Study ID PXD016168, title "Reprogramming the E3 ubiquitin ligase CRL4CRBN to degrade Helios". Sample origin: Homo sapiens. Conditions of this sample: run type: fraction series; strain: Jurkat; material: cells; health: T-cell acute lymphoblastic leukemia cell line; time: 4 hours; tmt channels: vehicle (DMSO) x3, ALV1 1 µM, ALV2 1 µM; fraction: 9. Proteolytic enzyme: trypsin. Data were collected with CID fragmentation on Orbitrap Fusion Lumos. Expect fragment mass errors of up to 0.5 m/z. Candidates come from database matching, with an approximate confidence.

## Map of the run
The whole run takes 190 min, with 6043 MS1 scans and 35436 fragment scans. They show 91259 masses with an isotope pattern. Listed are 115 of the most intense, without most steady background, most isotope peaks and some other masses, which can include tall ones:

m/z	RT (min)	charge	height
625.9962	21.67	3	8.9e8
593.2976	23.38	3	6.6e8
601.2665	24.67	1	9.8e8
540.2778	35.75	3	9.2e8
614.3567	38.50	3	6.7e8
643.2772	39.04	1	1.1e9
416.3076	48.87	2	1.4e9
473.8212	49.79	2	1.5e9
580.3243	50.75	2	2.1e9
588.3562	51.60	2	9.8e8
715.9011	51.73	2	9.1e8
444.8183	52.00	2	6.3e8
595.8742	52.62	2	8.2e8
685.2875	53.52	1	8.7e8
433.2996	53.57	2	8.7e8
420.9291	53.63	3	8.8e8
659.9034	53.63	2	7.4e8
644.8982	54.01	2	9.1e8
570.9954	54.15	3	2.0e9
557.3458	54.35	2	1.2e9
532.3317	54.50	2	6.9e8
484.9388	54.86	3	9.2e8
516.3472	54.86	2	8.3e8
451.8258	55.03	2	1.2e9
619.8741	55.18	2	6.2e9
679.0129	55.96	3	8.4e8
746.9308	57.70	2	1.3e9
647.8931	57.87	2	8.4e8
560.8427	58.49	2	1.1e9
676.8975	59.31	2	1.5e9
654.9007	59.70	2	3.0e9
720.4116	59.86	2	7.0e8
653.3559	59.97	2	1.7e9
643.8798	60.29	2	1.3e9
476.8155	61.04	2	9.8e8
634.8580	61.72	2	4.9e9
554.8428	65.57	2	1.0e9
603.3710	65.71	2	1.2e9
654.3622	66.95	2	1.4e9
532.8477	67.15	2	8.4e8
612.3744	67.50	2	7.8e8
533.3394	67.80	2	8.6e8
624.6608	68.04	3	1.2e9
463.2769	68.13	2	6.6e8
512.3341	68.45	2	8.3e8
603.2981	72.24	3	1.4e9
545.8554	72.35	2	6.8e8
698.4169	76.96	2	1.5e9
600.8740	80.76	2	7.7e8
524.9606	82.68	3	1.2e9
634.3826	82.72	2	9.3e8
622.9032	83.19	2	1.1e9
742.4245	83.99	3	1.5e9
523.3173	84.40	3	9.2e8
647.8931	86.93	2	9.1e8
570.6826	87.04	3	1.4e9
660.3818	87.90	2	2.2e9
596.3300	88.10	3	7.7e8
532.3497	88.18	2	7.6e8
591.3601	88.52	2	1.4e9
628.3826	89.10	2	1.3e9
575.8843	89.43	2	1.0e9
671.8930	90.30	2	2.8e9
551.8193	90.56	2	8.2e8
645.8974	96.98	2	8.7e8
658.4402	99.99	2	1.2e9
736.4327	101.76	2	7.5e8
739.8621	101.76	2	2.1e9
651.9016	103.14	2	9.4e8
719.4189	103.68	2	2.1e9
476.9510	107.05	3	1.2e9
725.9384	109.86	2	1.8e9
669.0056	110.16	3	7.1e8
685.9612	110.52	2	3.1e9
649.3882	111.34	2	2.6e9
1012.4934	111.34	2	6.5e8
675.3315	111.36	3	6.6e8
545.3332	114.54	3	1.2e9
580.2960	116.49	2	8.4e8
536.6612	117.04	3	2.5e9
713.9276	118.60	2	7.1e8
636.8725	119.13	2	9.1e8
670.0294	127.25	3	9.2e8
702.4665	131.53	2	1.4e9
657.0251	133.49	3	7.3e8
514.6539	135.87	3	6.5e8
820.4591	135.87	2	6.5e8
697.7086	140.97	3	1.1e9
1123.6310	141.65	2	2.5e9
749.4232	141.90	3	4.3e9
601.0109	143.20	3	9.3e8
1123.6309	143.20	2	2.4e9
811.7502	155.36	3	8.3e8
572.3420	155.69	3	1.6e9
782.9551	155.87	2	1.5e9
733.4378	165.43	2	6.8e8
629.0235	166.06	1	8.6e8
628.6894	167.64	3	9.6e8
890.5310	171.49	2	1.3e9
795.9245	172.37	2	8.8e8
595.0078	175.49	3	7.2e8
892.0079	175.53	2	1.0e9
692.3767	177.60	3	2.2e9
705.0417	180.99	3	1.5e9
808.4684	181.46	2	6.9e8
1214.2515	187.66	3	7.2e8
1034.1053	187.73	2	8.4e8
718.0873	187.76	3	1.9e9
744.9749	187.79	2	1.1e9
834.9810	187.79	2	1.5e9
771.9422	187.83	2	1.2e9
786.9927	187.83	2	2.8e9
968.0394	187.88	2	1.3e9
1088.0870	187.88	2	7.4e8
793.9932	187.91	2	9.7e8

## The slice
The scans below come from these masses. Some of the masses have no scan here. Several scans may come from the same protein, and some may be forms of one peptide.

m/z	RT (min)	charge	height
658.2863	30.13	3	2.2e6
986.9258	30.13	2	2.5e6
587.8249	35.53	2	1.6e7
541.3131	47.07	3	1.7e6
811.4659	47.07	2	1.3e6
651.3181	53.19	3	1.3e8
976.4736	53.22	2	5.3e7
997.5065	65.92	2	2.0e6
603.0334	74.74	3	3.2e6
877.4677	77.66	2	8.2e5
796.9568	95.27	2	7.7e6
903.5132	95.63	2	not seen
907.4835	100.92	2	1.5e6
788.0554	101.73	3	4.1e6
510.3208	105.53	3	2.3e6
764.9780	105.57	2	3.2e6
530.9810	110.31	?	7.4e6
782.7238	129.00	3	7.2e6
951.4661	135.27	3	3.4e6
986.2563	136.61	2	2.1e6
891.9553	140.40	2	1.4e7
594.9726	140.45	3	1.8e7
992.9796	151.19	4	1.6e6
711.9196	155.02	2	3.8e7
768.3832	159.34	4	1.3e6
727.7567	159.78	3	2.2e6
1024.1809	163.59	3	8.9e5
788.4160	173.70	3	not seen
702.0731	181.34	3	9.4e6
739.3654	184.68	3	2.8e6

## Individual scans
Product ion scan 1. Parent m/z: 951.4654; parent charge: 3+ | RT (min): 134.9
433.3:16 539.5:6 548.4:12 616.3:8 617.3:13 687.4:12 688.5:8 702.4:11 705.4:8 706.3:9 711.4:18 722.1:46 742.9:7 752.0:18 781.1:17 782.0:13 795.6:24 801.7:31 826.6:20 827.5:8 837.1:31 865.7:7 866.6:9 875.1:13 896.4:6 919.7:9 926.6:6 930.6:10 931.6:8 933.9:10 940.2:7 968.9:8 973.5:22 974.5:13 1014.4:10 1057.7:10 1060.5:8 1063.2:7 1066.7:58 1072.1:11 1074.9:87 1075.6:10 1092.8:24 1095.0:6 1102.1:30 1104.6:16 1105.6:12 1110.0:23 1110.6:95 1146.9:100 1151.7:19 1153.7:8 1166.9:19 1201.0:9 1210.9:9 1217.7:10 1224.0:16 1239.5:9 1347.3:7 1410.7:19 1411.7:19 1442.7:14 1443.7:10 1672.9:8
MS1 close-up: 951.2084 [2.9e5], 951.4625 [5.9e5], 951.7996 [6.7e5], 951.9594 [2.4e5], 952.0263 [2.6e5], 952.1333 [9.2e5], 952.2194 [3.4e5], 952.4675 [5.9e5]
Sequence: FTGTNIAPDEHVQPQLMFDYDGK[+229.1629]
Confidence: 99%
Source protein: Pre-mRNA-splicing factor SLU7 (SLU7, O95391)
Peaks accounted for: 1074.9 y16 2+ | 722.1 y10 2+ | 1110.0 y17 2+ | 973.5 y6 | 826.6 y5 or y12-H2O 2+ | 1166.9 y18 2+ | 1411.7 b13 iso1 | 1410.7 b13 | 711.4 y4 | 433.3 y2 | 1104.6 y7 | 1224.0 y19 2+ | 1442.7 y10 | 617.3 b6-NH3 | 875.1 b16 2+ | 974.5 y6 iso1 | 1105.6 y7 iso1 | 687.4 b7-H2O | 548.4 y3 | 1217.7 y8 | 1443.7 y10 iso1 | 1014.4 b18 2+ | 1239.5 b22 2+ | 706.3 b13 2+ | 1210.9 b21 2+ | 968.9 y14 2+ | 705.4 b7 | 616.3 b6-H2O

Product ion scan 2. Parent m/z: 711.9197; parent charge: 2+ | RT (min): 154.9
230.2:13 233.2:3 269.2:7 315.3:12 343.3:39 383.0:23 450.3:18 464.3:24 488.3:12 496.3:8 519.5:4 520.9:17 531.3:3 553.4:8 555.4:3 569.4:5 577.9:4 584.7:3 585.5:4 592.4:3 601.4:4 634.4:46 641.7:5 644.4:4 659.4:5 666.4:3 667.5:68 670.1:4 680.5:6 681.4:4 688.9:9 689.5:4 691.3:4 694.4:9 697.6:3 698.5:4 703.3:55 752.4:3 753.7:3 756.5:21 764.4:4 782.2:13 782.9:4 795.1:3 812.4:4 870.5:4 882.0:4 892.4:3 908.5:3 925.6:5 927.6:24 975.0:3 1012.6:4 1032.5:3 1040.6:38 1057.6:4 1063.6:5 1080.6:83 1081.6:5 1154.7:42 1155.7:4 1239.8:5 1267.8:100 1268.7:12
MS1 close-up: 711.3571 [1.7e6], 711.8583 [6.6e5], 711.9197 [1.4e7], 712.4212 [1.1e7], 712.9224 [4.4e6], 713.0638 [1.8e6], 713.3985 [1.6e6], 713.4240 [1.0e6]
Sequence: [+229.1629]-IPLNPYLNLH
Confidence: 99%
Source protein: Isoform 2 of Ribonucleoprotein PTB-binding 1 (RAVER1, Q8IY67-2)
Peaks accounted for: 1267.8 b9 | 1080.6 y9 | 667.5 b4 | 703.3 p-H2O 2+ | 1154.7 b8 | 343.3 b1 | 1040.6 b7 | 927.6 b6 | 756.5 y6 | 315.3 a1 | 1268.7 b9 iso1 | 553.4 b3 | 496.3 y4 | 269.2 y2 | 659.4 y5 | 1081.6 y9 iso1 | 1063.6 y9-NH3 | 1239.8 a9 | 870.5 y7 | 1012.6 a7 | 764.4 b5 | 1155.7 b8 iso1

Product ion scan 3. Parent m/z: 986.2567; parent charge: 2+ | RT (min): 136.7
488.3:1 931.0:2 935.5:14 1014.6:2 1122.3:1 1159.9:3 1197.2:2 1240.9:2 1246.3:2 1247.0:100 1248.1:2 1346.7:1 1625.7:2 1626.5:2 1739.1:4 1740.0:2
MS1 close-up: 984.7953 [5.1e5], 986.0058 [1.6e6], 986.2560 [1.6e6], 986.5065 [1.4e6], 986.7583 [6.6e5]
Sequence: not identified

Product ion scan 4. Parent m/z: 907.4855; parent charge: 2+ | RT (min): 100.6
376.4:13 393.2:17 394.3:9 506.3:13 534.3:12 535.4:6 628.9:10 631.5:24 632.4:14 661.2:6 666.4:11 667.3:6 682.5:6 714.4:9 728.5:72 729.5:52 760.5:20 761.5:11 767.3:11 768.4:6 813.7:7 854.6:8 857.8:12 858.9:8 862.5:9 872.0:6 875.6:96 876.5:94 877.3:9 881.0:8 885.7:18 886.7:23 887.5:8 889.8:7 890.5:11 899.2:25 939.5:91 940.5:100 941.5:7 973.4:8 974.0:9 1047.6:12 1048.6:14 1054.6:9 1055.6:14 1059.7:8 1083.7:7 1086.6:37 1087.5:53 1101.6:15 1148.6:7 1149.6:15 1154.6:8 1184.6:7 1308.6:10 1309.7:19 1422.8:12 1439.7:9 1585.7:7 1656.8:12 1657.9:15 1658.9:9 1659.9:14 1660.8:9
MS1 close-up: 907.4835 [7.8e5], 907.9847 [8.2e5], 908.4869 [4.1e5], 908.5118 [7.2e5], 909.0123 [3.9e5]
Sequence: [+229.1629]-YIC[+57.0215]TGDFPPGTK[+229.1629]
Confidence: 99%
Source protein: DNA repair protein RAD50 (RAD50, Q92878)
Peaks accounted for: 875.6 y6 | 939.5 b6 | 728.5 y5 | 1086.6 b7 | 631.5 y4 | 1309.7 a10 | 393.2 b1 | 506.3 b2 | 376.4 y1 | 1047.6 y8 | 534.3 y3 | 666.4 b3 | 767.3 b4 | 1308.6 y10 | 1148.6 y9 | 768.4 b4 iso1 | 667.3 b3 iso1

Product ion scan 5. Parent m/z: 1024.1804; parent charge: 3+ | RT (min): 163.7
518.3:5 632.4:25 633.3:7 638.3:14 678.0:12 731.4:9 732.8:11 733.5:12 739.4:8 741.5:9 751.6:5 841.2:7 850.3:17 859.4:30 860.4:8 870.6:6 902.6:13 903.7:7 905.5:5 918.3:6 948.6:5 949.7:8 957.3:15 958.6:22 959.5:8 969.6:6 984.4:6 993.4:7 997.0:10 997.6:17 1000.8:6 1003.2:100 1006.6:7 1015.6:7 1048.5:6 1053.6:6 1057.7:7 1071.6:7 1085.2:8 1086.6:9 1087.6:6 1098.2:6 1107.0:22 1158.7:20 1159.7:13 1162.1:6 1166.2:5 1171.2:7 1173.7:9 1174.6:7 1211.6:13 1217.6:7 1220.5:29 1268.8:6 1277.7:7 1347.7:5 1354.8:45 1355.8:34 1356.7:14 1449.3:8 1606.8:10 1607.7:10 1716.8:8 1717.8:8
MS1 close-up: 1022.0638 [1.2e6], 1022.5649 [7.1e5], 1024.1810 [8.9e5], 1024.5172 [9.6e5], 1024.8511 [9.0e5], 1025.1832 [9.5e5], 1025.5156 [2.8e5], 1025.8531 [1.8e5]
Sequence: [+229.1629]-AVLIDEVC[+57.0215]TM[+15.9949]NDGPHSALYTMMK[+229.1629]
Confidence: 90%
Source protein: Pumilio homolog 1 (PUM1, Q14671)
Peaks accounted for: 997.6 y6-H2O | 638.3 y3 | 902.6 y5 | 732.8 y11 2+ | 1607.7 b12 iso1 | 1606.8 b12 | 1173.7 y8 | 1086.6 y7 | 741.5 b5 | 739.4 y4 | 1085.2 b18 2+ | 949.7 b15 2+ | 1015.6 y6 | 903.7 y5 iso1 | 1174.6 y8 iso1 | 1087.6 y7 iso1 | 969.6 b7 | 870.6 b6

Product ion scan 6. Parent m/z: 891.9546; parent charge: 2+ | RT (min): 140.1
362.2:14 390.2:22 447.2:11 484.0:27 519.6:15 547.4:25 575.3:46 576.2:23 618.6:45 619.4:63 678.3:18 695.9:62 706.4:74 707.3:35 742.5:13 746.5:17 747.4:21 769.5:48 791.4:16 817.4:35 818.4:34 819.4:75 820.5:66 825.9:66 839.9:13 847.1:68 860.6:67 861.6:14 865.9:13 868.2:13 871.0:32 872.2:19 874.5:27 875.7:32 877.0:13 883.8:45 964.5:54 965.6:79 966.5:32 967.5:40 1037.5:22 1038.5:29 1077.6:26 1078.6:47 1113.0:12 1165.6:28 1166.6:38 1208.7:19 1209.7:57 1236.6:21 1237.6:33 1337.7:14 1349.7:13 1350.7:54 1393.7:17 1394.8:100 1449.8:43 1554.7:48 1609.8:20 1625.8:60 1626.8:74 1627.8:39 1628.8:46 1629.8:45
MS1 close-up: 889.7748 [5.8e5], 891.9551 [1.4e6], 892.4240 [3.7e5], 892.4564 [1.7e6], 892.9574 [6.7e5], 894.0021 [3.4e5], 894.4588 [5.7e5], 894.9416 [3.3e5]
Sequence: [+229.1629]-C[+57.0215]GQMIFAQALVC[+57.0215]R
Confidence: 99%
Source protein: Cysteine protease ATG4B (ATG4B, Q9Y4P1)
Peaks accounted for: 819.4 b5 | 706.4 b4 | 964.5 y8 | 575.3 b3 | 707.3 b4 iso1 | 817.4 y7 | 1165.6 b8 | 1077.6 y9 | 547.4 y4 or a3 | 576.2 b3 iso1 | 1037.5 b7 | 390.2 b1 | 1236.6 b9 | 1208.7 y10 | 678.3 a4 | 1393.7 y12 | 746.5 y6 | 791.4 a5 | 362.2 a1 | 1349.7 b10 | 447.2 b2

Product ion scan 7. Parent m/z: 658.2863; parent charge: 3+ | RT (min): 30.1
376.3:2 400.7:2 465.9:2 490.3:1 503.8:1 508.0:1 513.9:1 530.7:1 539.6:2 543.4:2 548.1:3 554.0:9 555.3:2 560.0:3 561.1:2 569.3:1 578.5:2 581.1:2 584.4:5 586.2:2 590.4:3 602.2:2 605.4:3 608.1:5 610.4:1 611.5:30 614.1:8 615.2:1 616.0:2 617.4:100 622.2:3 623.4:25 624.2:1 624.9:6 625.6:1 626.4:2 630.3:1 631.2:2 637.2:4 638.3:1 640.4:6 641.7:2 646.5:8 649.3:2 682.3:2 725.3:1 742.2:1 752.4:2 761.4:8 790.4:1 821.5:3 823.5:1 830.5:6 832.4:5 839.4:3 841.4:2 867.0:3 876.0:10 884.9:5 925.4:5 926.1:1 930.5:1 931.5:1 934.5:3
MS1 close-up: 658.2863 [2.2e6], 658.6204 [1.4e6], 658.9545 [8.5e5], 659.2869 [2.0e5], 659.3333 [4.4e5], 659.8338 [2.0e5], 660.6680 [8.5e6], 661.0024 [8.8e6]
Sequence: [+229.1629]-AEISC[+57.0215]TDNQDGTC[+57.0215]SVS
Confidence: 90%
Source protein: Filamin-A (FLNA, P21333)
Peaks accounted for: 876.0 b14-H2O 2+ | 761.4 b12 2+ | 624.9 b9 2+ | 884.9 b14 2+ | 934.5 b15 2+ | 543.4 b3 | 841.4 b13 2+

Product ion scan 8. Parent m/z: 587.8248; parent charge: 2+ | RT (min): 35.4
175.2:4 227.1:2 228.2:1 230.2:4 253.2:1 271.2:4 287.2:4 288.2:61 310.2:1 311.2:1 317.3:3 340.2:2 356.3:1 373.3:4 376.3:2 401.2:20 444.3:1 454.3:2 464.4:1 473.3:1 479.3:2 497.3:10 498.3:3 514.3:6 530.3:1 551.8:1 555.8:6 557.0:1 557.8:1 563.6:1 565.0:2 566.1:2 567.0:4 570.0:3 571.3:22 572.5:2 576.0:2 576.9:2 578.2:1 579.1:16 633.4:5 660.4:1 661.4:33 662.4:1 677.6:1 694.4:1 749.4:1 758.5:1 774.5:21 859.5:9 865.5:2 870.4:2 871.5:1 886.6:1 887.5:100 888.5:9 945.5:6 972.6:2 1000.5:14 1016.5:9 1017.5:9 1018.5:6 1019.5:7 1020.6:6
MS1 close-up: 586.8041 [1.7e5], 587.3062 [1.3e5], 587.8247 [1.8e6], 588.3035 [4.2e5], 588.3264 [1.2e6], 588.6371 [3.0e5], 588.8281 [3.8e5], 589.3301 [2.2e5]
Sequence: [+229.1629]-GNPYPELR
Confidence: 99%
Source protein: Intercellular adhesion molecule 3 (ICAM3, P32942)
Peaks accounted for: 887.5 b6 | 288.2 y2 | 661.4 b4 | 774.5 y6 | 401.2 b2 | 579.1 p-H2O 2+ | 1000.5 b7 | 497.3 y4-NH3 | 859.5 a6 | 888.5 y7 | 514.3 y4 | 633.4 a4 | 373.3 a2 | 271.2 y2-NH3 | 175.2 y1 | 287.2 b1 | 498.3 b3 | 972.6 a7 | 662.4 b4 iso1

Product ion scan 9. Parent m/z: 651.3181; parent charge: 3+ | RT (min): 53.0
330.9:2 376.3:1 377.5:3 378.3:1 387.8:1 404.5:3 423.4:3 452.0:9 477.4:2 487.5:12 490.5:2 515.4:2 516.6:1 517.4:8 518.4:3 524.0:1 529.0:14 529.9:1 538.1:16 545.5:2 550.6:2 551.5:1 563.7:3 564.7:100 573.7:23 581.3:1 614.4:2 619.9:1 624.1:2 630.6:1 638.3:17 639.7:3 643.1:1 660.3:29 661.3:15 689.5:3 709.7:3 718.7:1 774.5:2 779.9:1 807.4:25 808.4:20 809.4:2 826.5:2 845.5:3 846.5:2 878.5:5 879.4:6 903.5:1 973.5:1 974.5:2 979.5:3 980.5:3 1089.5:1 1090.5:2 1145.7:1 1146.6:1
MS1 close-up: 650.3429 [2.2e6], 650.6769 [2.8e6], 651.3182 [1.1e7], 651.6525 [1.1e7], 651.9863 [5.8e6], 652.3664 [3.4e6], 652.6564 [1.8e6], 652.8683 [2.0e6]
Sequence: [+229.1629]-TSVPC[+57.0215]AGATAFPADSDR
Confidence: 99%
Source protein: Cysteine protease ATG4B (ATG4B, Q9Y4P1)
Peaks accounted for: 564.7 b10-H2O 2+ | 660.3 y6 | 807.4 y7 | 573.7 b10 2+ | 538.1 b9 2+ | 661.3 y6 iso1 | 529.0 b9-H2O 2+ | 487.5 b8 2+ | 452.0 b7 2+ | 517.4 b3 | 878.5 y8 | 518.4 b3 iso1 | 979.5 y9 | 845.5 b6 | 330.9 y6 2+ | 614.4 b4 | 846.5 b6 iso1 | 973.5 b8 | 1145.7 b10

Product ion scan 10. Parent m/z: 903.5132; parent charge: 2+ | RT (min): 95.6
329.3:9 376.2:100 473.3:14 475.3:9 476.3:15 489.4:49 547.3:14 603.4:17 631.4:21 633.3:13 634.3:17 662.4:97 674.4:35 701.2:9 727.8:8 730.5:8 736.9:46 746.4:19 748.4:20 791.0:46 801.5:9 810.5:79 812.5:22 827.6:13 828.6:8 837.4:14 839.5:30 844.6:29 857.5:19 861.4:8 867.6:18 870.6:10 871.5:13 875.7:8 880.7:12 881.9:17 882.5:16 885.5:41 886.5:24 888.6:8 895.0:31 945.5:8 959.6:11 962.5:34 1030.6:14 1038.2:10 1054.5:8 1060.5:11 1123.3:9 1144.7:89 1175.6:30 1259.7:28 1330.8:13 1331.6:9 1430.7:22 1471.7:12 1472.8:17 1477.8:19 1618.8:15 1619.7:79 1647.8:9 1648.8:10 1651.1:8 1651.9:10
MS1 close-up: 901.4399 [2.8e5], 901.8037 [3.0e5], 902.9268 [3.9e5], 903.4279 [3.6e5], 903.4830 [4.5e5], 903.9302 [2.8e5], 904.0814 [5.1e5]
Sequence: [+229.1629]-VFAN[+0.9840]NADQQLVK[+229.1629]
Confidence: 99%
Source protein: PCI domain-containing protein 2 (PCID2, Q5JVF3)
Peaks accounted for: 376.2 y1 | 662.4 b4 | 1144.7 y8 | 962.5 b7 | 895.0 p-H2O 2+ | 844.6 y5 | 1259.7 y9 | 1430.7 b11 | 748.4 a5 | 1477.8 y11 | 476.3 b2 | 1030.6 y7 | 547.3 b3 | 827.6 y5-NH3 | 1330.8 y10 | 959.6 y6 | 1331.6 y10 iso1 | 329.3 b1 | 475.3 y2 | 945.5 b7-NH3 | 828.6 y5-NH3 iso1

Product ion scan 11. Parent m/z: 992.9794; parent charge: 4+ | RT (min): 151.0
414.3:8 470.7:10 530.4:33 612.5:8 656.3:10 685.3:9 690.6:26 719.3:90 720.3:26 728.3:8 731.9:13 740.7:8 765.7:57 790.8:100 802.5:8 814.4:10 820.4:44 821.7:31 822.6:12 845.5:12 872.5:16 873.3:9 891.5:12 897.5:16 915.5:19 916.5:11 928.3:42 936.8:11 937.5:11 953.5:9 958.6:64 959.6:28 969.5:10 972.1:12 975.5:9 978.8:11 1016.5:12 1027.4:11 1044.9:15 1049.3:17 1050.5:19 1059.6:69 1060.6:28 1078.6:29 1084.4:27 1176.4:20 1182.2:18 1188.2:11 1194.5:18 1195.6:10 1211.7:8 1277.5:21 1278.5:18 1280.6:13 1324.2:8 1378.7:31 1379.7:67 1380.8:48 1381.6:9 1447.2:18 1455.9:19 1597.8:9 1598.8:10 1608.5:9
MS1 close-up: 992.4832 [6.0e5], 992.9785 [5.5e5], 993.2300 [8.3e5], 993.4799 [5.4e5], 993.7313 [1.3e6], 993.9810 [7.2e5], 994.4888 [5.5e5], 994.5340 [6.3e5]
Sequence: [+229.1629]-SPAGTTTLTPSSQALTETPTSSDWQSTDATPTLTNSS
Confidence: 60%
Source protein: Glycogen synthase kinase-3 alpha (GSK3A, P49840), if the peptide is right
Peaks accounted for: 719.3 y7 | 1059.6 b9 | 958.6 b8 | 765.7 b14 2+ | 820.4 y8 | 530.4 b9 2+ | 1060.6 b9 iso1 | 959.6 b8 iso1 | 720.3 y7 iso1 | 1194.5 y12 | 891.5 y9 | 845.5 b7 | 1195.6 y12 iso1 | 802.5 y8-H2O | 1324.2 b24 2+ | 414.3 b2

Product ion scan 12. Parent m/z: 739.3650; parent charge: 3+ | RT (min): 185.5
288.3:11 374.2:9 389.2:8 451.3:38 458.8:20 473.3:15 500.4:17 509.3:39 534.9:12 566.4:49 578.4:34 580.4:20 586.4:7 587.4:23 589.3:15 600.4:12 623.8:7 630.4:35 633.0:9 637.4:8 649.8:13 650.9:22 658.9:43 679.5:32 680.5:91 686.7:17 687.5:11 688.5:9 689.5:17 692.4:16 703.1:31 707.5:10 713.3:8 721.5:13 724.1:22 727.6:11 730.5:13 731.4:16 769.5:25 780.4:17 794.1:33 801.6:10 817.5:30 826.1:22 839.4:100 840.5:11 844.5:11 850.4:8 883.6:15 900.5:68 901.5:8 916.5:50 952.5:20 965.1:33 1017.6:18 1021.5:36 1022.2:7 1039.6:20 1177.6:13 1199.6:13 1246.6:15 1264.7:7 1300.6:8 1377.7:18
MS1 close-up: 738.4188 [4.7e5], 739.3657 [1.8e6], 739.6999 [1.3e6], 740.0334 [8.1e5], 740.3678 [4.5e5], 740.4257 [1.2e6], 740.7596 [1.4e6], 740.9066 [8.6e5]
Sequence: [+229.1629]-SLEEEVTC[+57.0215]SIC[+57.0215]LDYLR
Confidence: 99%
Source protein: Tripartite motif-containing protein 26 (TRIM26, Q12899)
Peaks accounted for: 839.4 y6 | 680.5 b10-H2O 2+ | 916.5 b6 | 566.4 y4 | 509.3 b7 2+ | 451.3 y3 | 1021.5 b15 2+ | 965.1 b14 2+ | 679.5 y5 | 817.5 b5 | 769.5 b11 2+ | 650.9 y10 2+ | 826.1 b12 2+ | 1039.6 y8 | 580.4 b8-H2O 2+ | 952.5 y7 | 1377.7 b10 | 1017.6 b7 | 689.5 b10 2+ | 1246.6 b9-H2O | 883.6 b13 2+ | 589.3 b8 2+ | 1199.6 y9 | 1177.6 b8 | 600.4 y9 2+ | 288.3 y2 | 840.5 y6 iso1 | 633.0 b9 2+ | 1300.6 y10 | 1264.7 b9 | 623.8 b9-H2O 2+

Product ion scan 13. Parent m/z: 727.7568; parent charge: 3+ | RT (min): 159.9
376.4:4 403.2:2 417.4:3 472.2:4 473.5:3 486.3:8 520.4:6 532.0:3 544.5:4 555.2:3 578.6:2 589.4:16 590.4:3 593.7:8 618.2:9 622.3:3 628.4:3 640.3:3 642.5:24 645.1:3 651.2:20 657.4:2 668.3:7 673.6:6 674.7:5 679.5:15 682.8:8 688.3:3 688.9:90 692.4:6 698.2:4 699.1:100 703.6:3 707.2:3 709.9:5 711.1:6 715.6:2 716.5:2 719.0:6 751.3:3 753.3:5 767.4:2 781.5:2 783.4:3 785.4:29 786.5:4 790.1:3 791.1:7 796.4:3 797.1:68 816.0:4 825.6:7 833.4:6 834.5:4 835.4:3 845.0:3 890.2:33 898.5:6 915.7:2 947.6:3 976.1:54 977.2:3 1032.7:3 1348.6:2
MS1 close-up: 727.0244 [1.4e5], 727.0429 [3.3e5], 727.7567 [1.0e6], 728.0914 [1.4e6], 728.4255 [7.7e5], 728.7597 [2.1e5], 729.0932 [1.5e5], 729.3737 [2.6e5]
Sequence: [+229.1629]-K[+229.1629]VGLDPSQLPVGEN[+0.9840]GIV
Confidence: 98%
Source protein: Methylthioribulose-1-phosphate dehydratase (APIP, Q96GX9)
Peaks accounted for: 699.1 b9 2+ | 797.1 b11 2+ | 976.1 b15 2+ | 890.2 b13 2+ | 785.4 y8 | 642.5 b8 2+ | 589.4 y6 | 486.3 b5 2+ | 825.6 b12 2+ | 898.5 y9 | 786.5 y8 iso1 | 1032.7 b16 2+ | 947.6 b14 2+ | 688.3 y7 | 590.4 y6 iso1 | 715.6 a3 | 403.2 y4

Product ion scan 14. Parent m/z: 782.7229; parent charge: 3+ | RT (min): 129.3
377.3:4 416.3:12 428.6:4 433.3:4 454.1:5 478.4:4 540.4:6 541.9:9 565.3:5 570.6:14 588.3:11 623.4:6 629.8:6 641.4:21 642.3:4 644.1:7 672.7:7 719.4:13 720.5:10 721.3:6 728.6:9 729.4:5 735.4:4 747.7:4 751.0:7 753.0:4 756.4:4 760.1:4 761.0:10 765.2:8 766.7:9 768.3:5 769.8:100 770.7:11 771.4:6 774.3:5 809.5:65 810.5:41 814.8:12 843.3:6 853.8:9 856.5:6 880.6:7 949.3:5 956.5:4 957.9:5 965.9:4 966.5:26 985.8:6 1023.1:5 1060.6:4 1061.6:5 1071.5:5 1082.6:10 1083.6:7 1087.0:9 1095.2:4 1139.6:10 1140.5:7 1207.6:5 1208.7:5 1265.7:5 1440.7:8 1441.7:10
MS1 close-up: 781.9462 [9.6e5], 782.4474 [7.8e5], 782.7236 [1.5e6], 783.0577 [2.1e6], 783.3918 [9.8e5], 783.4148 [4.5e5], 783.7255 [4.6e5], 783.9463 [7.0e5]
Sequence: [+229.1629]-FYTPAPPGFGPEHMGDLQR
Confidence: 99%
Source protein: DNA polymerase delta catalytic subunit (POLD1, P28340)
Peaks accounted for: 769.8 y14 2+ | 809.5 b5 | 810.5 b5 iso1 | 641.4 b3 | 570.6 y10 2+ | 719.4 y6 | 814.8 b13 2+ | 416.3 y3 | 588.3 y5 | 1082.6 y9 | 1139.6 y10 | 1087.0 b18 2+ | 853.8 y16 2+ | 541.9 y9 2+ | 1440.7 y13 | 1083.6 y9 iso1 | 644.1 y11 2+ | 1140.5 y10 iso1 | 623.4 b3-H2O | 540.4 b2 | 856.5 y7 | 1207.6 b9 | 1208.7 b9 iso1 | 642.3 b3 iso1 | 1060.6 b8 | 377.3 b1

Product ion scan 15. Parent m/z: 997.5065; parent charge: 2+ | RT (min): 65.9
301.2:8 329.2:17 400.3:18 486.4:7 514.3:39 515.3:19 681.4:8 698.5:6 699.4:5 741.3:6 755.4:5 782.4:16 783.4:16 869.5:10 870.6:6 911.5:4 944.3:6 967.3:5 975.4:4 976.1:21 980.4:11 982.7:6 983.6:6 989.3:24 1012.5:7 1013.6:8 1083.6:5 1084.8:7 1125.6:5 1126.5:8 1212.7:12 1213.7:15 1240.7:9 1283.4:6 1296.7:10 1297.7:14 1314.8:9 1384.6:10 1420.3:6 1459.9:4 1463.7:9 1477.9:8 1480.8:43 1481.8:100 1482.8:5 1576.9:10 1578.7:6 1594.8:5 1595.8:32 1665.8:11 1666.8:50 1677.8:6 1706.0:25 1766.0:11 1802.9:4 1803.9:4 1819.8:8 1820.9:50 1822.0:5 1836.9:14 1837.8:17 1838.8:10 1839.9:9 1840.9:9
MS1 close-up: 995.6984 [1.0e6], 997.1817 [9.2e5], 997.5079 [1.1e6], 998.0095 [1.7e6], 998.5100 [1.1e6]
Sequence: [+229.1629]-VANPSGNLTETYVQ[+0.9840]DR
Confidence: 25%
Source protein: Filamin-A (FLNA, P21333), if the peptide is right
Peaks accounted for: 1480.8 y13 | 514.3 b3 | 400.3 b2 | 329.2 b1 | 782.4 y6 | 1212.7 b10 | 1665.8 y15 | 1296.7 b11-NH3 or y11 | 869.5 b7 | 1463.7 y13-NH3 | 301.2 a1 | 1819.8 b15 | 486.4 a3 | 1012.5 y8 | 870.6 b7 iso1 | 982.7 b8 | 698.5 b5 | 1083.6 b9 | 755.4 b6 | 1594.8 y14 | 1125.6 y9 | 1803.9 b15-NH3 iso1 | 1459.9 b12-NH3 | 1802.9 b15-NH3 | 911.5 y7

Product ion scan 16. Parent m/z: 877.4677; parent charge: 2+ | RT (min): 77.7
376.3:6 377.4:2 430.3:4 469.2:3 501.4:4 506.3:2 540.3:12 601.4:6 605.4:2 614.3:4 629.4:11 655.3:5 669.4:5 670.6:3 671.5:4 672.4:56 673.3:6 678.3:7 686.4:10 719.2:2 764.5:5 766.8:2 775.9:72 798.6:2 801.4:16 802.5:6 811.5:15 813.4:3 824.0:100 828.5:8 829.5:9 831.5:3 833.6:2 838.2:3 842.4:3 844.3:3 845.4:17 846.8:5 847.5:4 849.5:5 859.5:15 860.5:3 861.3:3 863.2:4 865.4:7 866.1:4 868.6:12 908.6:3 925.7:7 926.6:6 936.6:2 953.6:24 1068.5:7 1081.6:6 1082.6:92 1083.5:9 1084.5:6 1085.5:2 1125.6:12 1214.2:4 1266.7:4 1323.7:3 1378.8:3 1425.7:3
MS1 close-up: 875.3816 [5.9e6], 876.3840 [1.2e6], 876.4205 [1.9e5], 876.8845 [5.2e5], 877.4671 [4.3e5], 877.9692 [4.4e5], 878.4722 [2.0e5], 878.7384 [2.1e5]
Sequence: [+229.1629]-VTAQGPGLEPSGNIAN
Confidence: 99%
Source protein: Filamin-A (FLNA, P21333)
Peaks accounted for: 1082.6 b9 | 672.4 y7 | 953.6 b8 | 801.4 y8 | 868.6 p-H2O 2+ | 1125.6 y12 | 629.4 b4 | 686.4 b5 | 1083.5 b9 iso1 | 1068.5 y11 | 601.4 a4 | 802.5 y8 iso1 | 673.3 y7 iso1 | 655.3 y7-NH3 | 669.4 b5-NH3 | 430.3 b2 | 501.4 b3 | 1266.7 b11 | 1425.7 y15 | 1323.7 b12 | 670.6 b5-NH3 iso1 | 936.6 b8-NH3

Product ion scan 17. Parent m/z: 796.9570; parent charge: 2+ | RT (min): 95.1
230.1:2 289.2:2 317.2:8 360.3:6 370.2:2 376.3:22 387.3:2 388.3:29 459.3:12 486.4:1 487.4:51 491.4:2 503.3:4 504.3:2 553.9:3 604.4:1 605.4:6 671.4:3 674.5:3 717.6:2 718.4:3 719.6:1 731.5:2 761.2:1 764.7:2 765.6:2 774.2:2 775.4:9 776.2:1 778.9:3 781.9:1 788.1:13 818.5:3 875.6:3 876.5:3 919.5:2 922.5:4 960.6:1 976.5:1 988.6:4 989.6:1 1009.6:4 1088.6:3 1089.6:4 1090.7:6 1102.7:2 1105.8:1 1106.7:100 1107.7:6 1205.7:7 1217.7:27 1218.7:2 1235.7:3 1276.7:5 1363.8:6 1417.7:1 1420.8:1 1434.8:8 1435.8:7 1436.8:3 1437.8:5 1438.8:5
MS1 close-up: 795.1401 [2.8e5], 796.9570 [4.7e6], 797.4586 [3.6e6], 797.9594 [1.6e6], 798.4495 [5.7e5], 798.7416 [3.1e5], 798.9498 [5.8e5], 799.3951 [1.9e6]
Sequence: [+229.1629]-SAVPSFGINDK[+229.1629]
Confidence: 99%
Source protein: BBSome complex member BBS7 (BBS7, Q8IWZ6)
Peaks accounted for: 1106.7 y8 | 487.4 b3 | 388.3 b2 | 1217.7 b10 | 376.3 y1 | 788.1 p-H2O 2+ | 459.3 a3 | 775.4 y5 | 317.2 b1 | 1205.7 y9 | 605.4 y3 | 360.3 a2 | 1107.7 y8 iso1 | 1276.7 y10 | 922.5 y6 | 988.6 b8 | 1009.6 y7 | 1089.6 y8-NH3 | 818.5 b6 | 718.4 y4 | 671.4 b5 | 875.6 b7 | 1088.6 y8-H2O | 553.9 y8 2+ | 289.2 a1 | 491.4 y2 | 1218.7 b10 iso1 | 370.2 b2-H2O | 1102.7 b9 | 719.6 y4 iso1 | 989.6 b8 iso1

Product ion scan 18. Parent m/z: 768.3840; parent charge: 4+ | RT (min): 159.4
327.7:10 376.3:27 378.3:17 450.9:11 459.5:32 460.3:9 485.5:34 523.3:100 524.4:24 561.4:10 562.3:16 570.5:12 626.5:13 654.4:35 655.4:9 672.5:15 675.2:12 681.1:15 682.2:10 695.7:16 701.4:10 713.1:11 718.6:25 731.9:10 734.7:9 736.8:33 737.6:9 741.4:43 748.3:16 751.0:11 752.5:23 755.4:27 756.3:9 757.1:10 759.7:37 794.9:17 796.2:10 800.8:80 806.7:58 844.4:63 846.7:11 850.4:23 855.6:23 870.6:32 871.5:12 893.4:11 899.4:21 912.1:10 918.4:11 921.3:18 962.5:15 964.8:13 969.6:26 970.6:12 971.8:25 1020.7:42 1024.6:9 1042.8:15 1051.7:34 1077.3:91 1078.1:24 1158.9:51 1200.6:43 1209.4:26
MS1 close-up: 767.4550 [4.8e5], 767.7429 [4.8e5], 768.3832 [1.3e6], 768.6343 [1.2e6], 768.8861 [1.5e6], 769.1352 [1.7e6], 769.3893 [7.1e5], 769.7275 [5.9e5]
Sequence: [+229.1629]-AVLIDEVC[+57.0215]TMNDGPHSALYTMM[+15.9949]K[+229.1629]
Confidence: 95%
Source protein: Pumilio homolog 1 (PUM1, Q14671)
Peaks accounted for: 523.3 y2 | 1077.3 b18 2+ | 1158.9 b19 2+ | 741.4 y11 2+ or b5 | 1020.7 b17 2+ | 654.4 y3 | 485.5 a3 or b7 2+ | 1051.7 y16 2+ | 870.6 b6 | 376.3 y1 | 755.4 y4 | 1209.4 b20 2+ | 969.6 b7 | 971.8 y15 2+ | 524.4 y2 iso1 | 855.6 y13 2+ | 921.3 y14 2+ | 378.3 y4 2+ | 626.5 b4 | 871.5 b6 iso1 | 970.6 b7 iso1 | 918.4 y5 | 327.7 y3 2+ | 796.2 b12 2+ | 756.3 y4 iso1 | 734.7 y17 3+ | 655.4 y3 iso1

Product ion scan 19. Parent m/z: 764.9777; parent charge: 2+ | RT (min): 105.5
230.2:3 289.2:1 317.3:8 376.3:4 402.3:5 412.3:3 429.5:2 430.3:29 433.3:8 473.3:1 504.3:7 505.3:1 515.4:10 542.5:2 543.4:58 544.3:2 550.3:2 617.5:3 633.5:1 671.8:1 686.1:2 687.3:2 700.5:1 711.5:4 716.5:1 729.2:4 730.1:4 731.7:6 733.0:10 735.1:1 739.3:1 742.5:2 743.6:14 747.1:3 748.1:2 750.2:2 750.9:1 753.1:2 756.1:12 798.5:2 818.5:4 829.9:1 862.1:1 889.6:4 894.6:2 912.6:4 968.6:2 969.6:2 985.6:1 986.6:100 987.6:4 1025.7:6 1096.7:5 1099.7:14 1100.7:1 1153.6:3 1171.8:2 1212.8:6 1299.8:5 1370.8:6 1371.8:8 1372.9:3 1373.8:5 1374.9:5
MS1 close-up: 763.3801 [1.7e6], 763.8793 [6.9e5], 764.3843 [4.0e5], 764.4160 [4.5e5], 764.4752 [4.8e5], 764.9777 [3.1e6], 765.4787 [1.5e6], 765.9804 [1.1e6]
Sequence: [+229.1629]-SLLPASNLAGK[+229.1629]
Confidence: 99%
Source protein: Isoform 2 of Ribonucleoprotein PTB-binding 1 (RAVER1, Q8IY67-2)
Peaks accounted for: 986.6 y8 | 543.4 b3 | 430.3 b2 | 1099.7 y9 | 756.1 p-H2O 2+ | 515.4 a3 | 433.3 y2 | 317.3 b1 | 504.3 y3 | 1025.7 b8 | 1212.8 y10 | 402.3 a2 | 1096.7 b9 | 818.5 y6 | 376.3 y1 | 912.6 b7 | 987.6 y8 iso1 | 711.5 b5 | 889.6 y7 | 1153.6 b10 | 617.5 y4 | 412.3 b2-H2O | 544.3 b3 iso1 | 798.5 b6 | 505.3 y3 iso1 | 1100.7 y9 iso1

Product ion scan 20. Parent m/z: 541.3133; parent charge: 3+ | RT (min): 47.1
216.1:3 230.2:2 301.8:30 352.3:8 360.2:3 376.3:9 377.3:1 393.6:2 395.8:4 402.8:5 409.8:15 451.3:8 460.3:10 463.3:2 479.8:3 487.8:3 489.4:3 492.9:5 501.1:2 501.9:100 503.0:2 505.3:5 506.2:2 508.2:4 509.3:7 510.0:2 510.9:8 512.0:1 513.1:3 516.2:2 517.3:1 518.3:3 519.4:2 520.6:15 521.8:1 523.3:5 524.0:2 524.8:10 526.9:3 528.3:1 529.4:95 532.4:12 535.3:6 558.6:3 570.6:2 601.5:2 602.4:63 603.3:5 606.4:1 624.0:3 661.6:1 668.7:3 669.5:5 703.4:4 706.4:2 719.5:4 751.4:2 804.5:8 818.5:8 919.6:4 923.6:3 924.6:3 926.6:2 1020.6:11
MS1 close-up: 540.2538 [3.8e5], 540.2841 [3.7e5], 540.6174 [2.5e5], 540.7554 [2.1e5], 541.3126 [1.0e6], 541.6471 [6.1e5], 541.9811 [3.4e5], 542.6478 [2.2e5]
Sequence: [+229.1629]-TQM[+15.9949]LVTTPEK[+229.1629]
Confidence: 99%
Source protein: Activating signal cointegrator 1 complex subunit 3 (ASCC3, Q8N3C0)
Peaks accounted for: 501.9 b7-H2O 2+ | 602.4 y3 | 301.8 y3 2+ | 409.8 b5 2+ | 1020.6 b7 | 460.3 b6 2+ | 376.3 y1 | 510.9 b7 2+ | 818.5 b5 | 804.5 y5 | 352.3 y4 2+ | 451.3 b6-H2O 2+ | 505.3 y2 | 402.8 y5 2+ | 603.3 y3 iso1 | 719.5 b4 | 919.6 b6 | 703.4 y4 | 624.0 b9 2+ | 506.2 y2 iso1 | 377.3 y1 iso1

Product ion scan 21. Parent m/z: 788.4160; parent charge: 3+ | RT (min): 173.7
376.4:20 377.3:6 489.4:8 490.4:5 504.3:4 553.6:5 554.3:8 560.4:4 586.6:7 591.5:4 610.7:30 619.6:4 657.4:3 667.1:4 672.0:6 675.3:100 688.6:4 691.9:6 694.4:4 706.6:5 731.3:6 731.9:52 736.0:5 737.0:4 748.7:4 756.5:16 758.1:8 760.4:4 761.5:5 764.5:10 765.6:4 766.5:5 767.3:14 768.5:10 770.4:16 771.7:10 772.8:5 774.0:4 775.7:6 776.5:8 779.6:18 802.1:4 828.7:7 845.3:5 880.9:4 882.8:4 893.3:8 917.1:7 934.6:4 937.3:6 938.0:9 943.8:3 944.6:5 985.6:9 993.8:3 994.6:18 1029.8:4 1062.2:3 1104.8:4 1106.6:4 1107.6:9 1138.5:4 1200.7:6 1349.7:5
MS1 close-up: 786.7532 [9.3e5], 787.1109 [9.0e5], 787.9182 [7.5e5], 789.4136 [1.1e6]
Sequence: no reliable match

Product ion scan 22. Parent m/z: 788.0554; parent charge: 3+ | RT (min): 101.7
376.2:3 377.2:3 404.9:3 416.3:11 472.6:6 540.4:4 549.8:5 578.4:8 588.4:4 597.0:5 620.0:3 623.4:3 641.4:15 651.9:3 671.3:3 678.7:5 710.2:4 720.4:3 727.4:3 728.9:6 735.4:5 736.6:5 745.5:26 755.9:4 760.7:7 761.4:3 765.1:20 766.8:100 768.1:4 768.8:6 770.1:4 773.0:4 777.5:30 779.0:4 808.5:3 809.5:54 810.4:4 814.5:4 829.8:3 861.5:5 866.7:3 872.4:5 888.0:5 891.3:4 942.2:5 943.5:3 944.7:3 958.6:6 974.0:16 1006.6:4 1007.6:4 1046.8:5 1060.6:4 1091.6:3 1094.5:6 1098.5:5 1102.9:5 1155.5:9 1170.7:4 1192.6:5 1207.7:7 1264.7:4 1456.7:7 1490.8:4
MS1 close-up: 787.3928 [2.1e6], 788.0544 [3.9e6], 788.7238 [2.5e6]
Against scan 14, this peptide measures about 16.00 Da heavier. Recurring here: that scan's b2, b3, b5, b8, b9, b13 2+, y3 and y5. Shifted by that mass, divided by the ion's charge: that scan's y6 to 735.4, y7 to 872.4, y9 to 1098.5, y9 2+ to 549.8, y10 to 1155.5.
Sequence: [+229.1629]-FYTPAPPGFGPEHM[+15.9949]GDLQR
Confidence: 99%
Source protein: DNA polymerase delta catalytic subunit (POLD1, P28340)
Peaks accounted for: 809.5 b5 | 777.5 y14 2+ | 974.0 b16 2+ | 641.4 b3 | 416.3 y3 | 1155.5 y10 | 578.4 y10 2+ | 1456.7 y13 | 1207.7 b9 | 728.9 y13 2+ | 872.4 y7 | 1098.5 y9 | 888.0 b14 2+ | 549.8 y9 2+ | 861.5 y16 2+ | 735.4 y6 | 1060.6 b8 | 814.5 b13 2+ | 588.4 y5 | 540.4 b2 | 810.4 b5 iso1 | 1264.7 b10 | 1490.8 b12 | 651.9 y11 2+ | 623.4 b3-H2O

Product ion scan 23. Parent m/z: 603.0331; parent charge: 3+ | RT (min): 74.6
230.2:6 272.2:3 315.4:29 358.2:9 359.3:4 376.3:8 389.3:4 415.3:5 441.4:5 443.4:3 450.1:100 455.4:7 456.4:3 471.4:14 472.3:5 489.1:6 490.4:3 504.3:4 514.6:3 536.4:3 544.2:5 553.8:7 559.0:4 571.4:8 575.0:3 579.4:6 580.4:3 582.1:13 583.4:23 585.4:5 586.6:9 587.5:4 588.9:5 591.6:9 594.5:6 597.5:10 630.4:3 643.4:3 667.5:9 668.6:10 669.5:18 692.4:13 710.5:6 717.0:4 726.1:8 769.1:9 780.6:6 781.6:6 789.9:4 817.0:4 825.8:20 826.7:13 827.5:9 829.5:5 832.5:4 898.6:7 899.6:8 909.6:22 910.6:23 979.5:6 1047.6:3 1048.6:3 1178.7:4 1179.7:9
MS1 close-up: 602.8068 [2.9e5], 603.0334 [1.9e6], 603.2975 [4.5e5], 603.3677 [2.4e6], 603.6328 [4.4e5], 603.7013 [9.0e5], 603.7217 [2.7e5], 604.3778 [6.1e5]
Sequence: [+229.1629]-QLPVLEPGDK[+229.1629]PR
Confidence: 99%
Source protein: Rab9 effector protein with kelch motifs (RABEPK, Q7Z6M1)
Peaks accounted for: 450.1 y6 2+ | 315.4 y3 2+ | 909.6 b6 | 471.4 b2 | 358.2 b1 | 667.5 b4 | 898.6 y6 | 455.4 b6 2+ | 780.6 b5 | 472.3 b2 iso1 | 1178.7 b9 | 817.0 b11 2+ | 272.2 y2 | 443.4 a2

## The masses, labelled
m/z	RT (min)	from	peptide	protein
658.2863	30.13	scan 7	[+229.1629]-AEISC[+57.0215]TDNQDGTC[+57.0215]SVS	FLNA
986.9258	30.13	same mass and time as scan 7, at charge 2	[+229.1629]-AEISC[+57.0215]TDNQDGTC[+57.0215]SVS	FLNA
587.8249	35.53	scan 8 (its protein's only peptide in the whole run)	[+229.1629]-GNPYPELR	ICAM3 (rests on one peptide)
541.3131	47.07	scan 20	[+229.1629]-TQM[+15.9949]LVTTPEK[+229.1629]	ASCC3
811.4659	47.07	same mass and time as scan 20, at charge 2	[+229.1629]-TQM[+15.9949]LVTTPEK[+229.1629]	ASCC3
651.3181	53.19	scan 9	[+229.1629]-TSVPC[+57.0215]AGATAFPADSDR	ATG4B
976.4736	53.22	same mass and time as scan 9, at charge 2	[+229.1629]-TSVPC[+57.0215]AGATAFPADSDR	ATG4B
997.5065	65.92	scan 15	[+229.1629]-VANPSGNLTETYVQ[+0.9840]DR (only a guess)	FLNA, if the peptide is right
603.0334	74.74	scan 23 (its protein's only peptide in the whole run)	[+229.1629]-QLPVLEPGDK[+229.1629]PR	RABEPK (rests on one peptide)
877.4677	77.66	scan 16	[+229.1629]-VTAQGPGLEPSGNIAN	FLNA
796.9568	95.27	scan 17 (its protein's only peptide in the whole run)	[+229.1629]-SAVPSFGINDK[+229.1629]	BBS7 (rests on one peptide)
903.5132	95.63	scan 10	[+229.1629]-VFAN[+0.9840]NADQQLVK[+229.1629]	PCID2
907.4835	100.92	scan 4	[+229.1629]-YIC[+57.0215]TGDFPPGTK[+229.1629]	RAD50
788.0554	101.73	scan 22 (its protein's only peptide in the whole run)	[+229.1629]-FYTPAPPGFGPEHM[+15.9949]GDLQR	POLD1 (rests on one peptide)
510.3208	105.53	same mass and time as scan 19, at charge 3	[+229.1629]-SLLPASNLAGK[+229.1629]	RAVER1
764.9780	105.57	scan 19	[+229.1629]-SLLPASNLAGK[+229.1629]	RAVER1
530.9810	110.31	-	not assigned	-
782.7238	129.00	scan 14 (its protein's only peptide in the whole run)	[+229.1629]-FYTPAPPGFGPEHMGDLQR	POLD1 (rests on one peptide)
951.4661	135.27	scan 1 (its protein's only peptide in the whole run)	FTGTNIAPDEHVQPQLMFDYDGK[+229.1629]	SLU7 (rests on one peptide)
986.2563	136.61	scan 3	not assigned	-
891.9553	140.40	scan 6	[+229.1629]-C[+57.0215]GQMIFAQALVC[+57.0215]R	ATG4B
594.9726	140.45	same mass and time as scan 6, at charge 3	[+229.1629]-C[+57.0215]GQMIFAQALVC[+57.0215]R	ATG4B
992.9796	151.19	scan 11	[+229.1629]-SPAGTTTLTPSSQALTETPTSSDWQSTDATPTLTNSS (uncertain)	GSK3A, if the peptide is right
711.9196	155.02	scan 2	[+229.1629]-IPLNPYLNLH	RAVER1
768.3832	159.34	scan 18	[+229.1629]-AVLIDEVC[+57.0215]TMNDGPHSALYTMM[+15.9949]K[+229.1629]	PUM1
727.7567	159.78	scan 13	[+229.1629]-K[+229.1629]VGLDPSQLPVGEN[+0.9840]GIV	APIP
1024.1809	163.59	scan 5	[+229.1629]-AVLIDEVC[+57.0215]TM[+15.9949]NDGPHSALYTMMK[+229.1629]	PUM1
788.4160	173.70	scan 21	not assigned	-
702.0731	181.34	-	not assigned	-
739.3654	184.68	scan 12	[+229.1629]-SLEEEVTC[+57.0215]SIC[+57.0215]LDYLR	TRIM26

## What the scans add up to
- Scans 2 and 19: 2 peptides of Isoform 2 of Ribonucleoprotein PTB-binding 1 (RAVER1, Q8IY67-2). These scans cover residues 504-524 of its 739 residues.
- Scans 6 and 9: 2 peptides of Cysteine protease ATG4B (ATG4B, Q9Y4P1). These scans cover residues 78-90 and 185-201 of its 393 residues.
- Scans 7 and 16: 2 peptides of Filamin-A (FLNA, P21333). These scans cover residues 384-399 and 1908-1923 of its 2647 residues. Scan 15 may belong here too.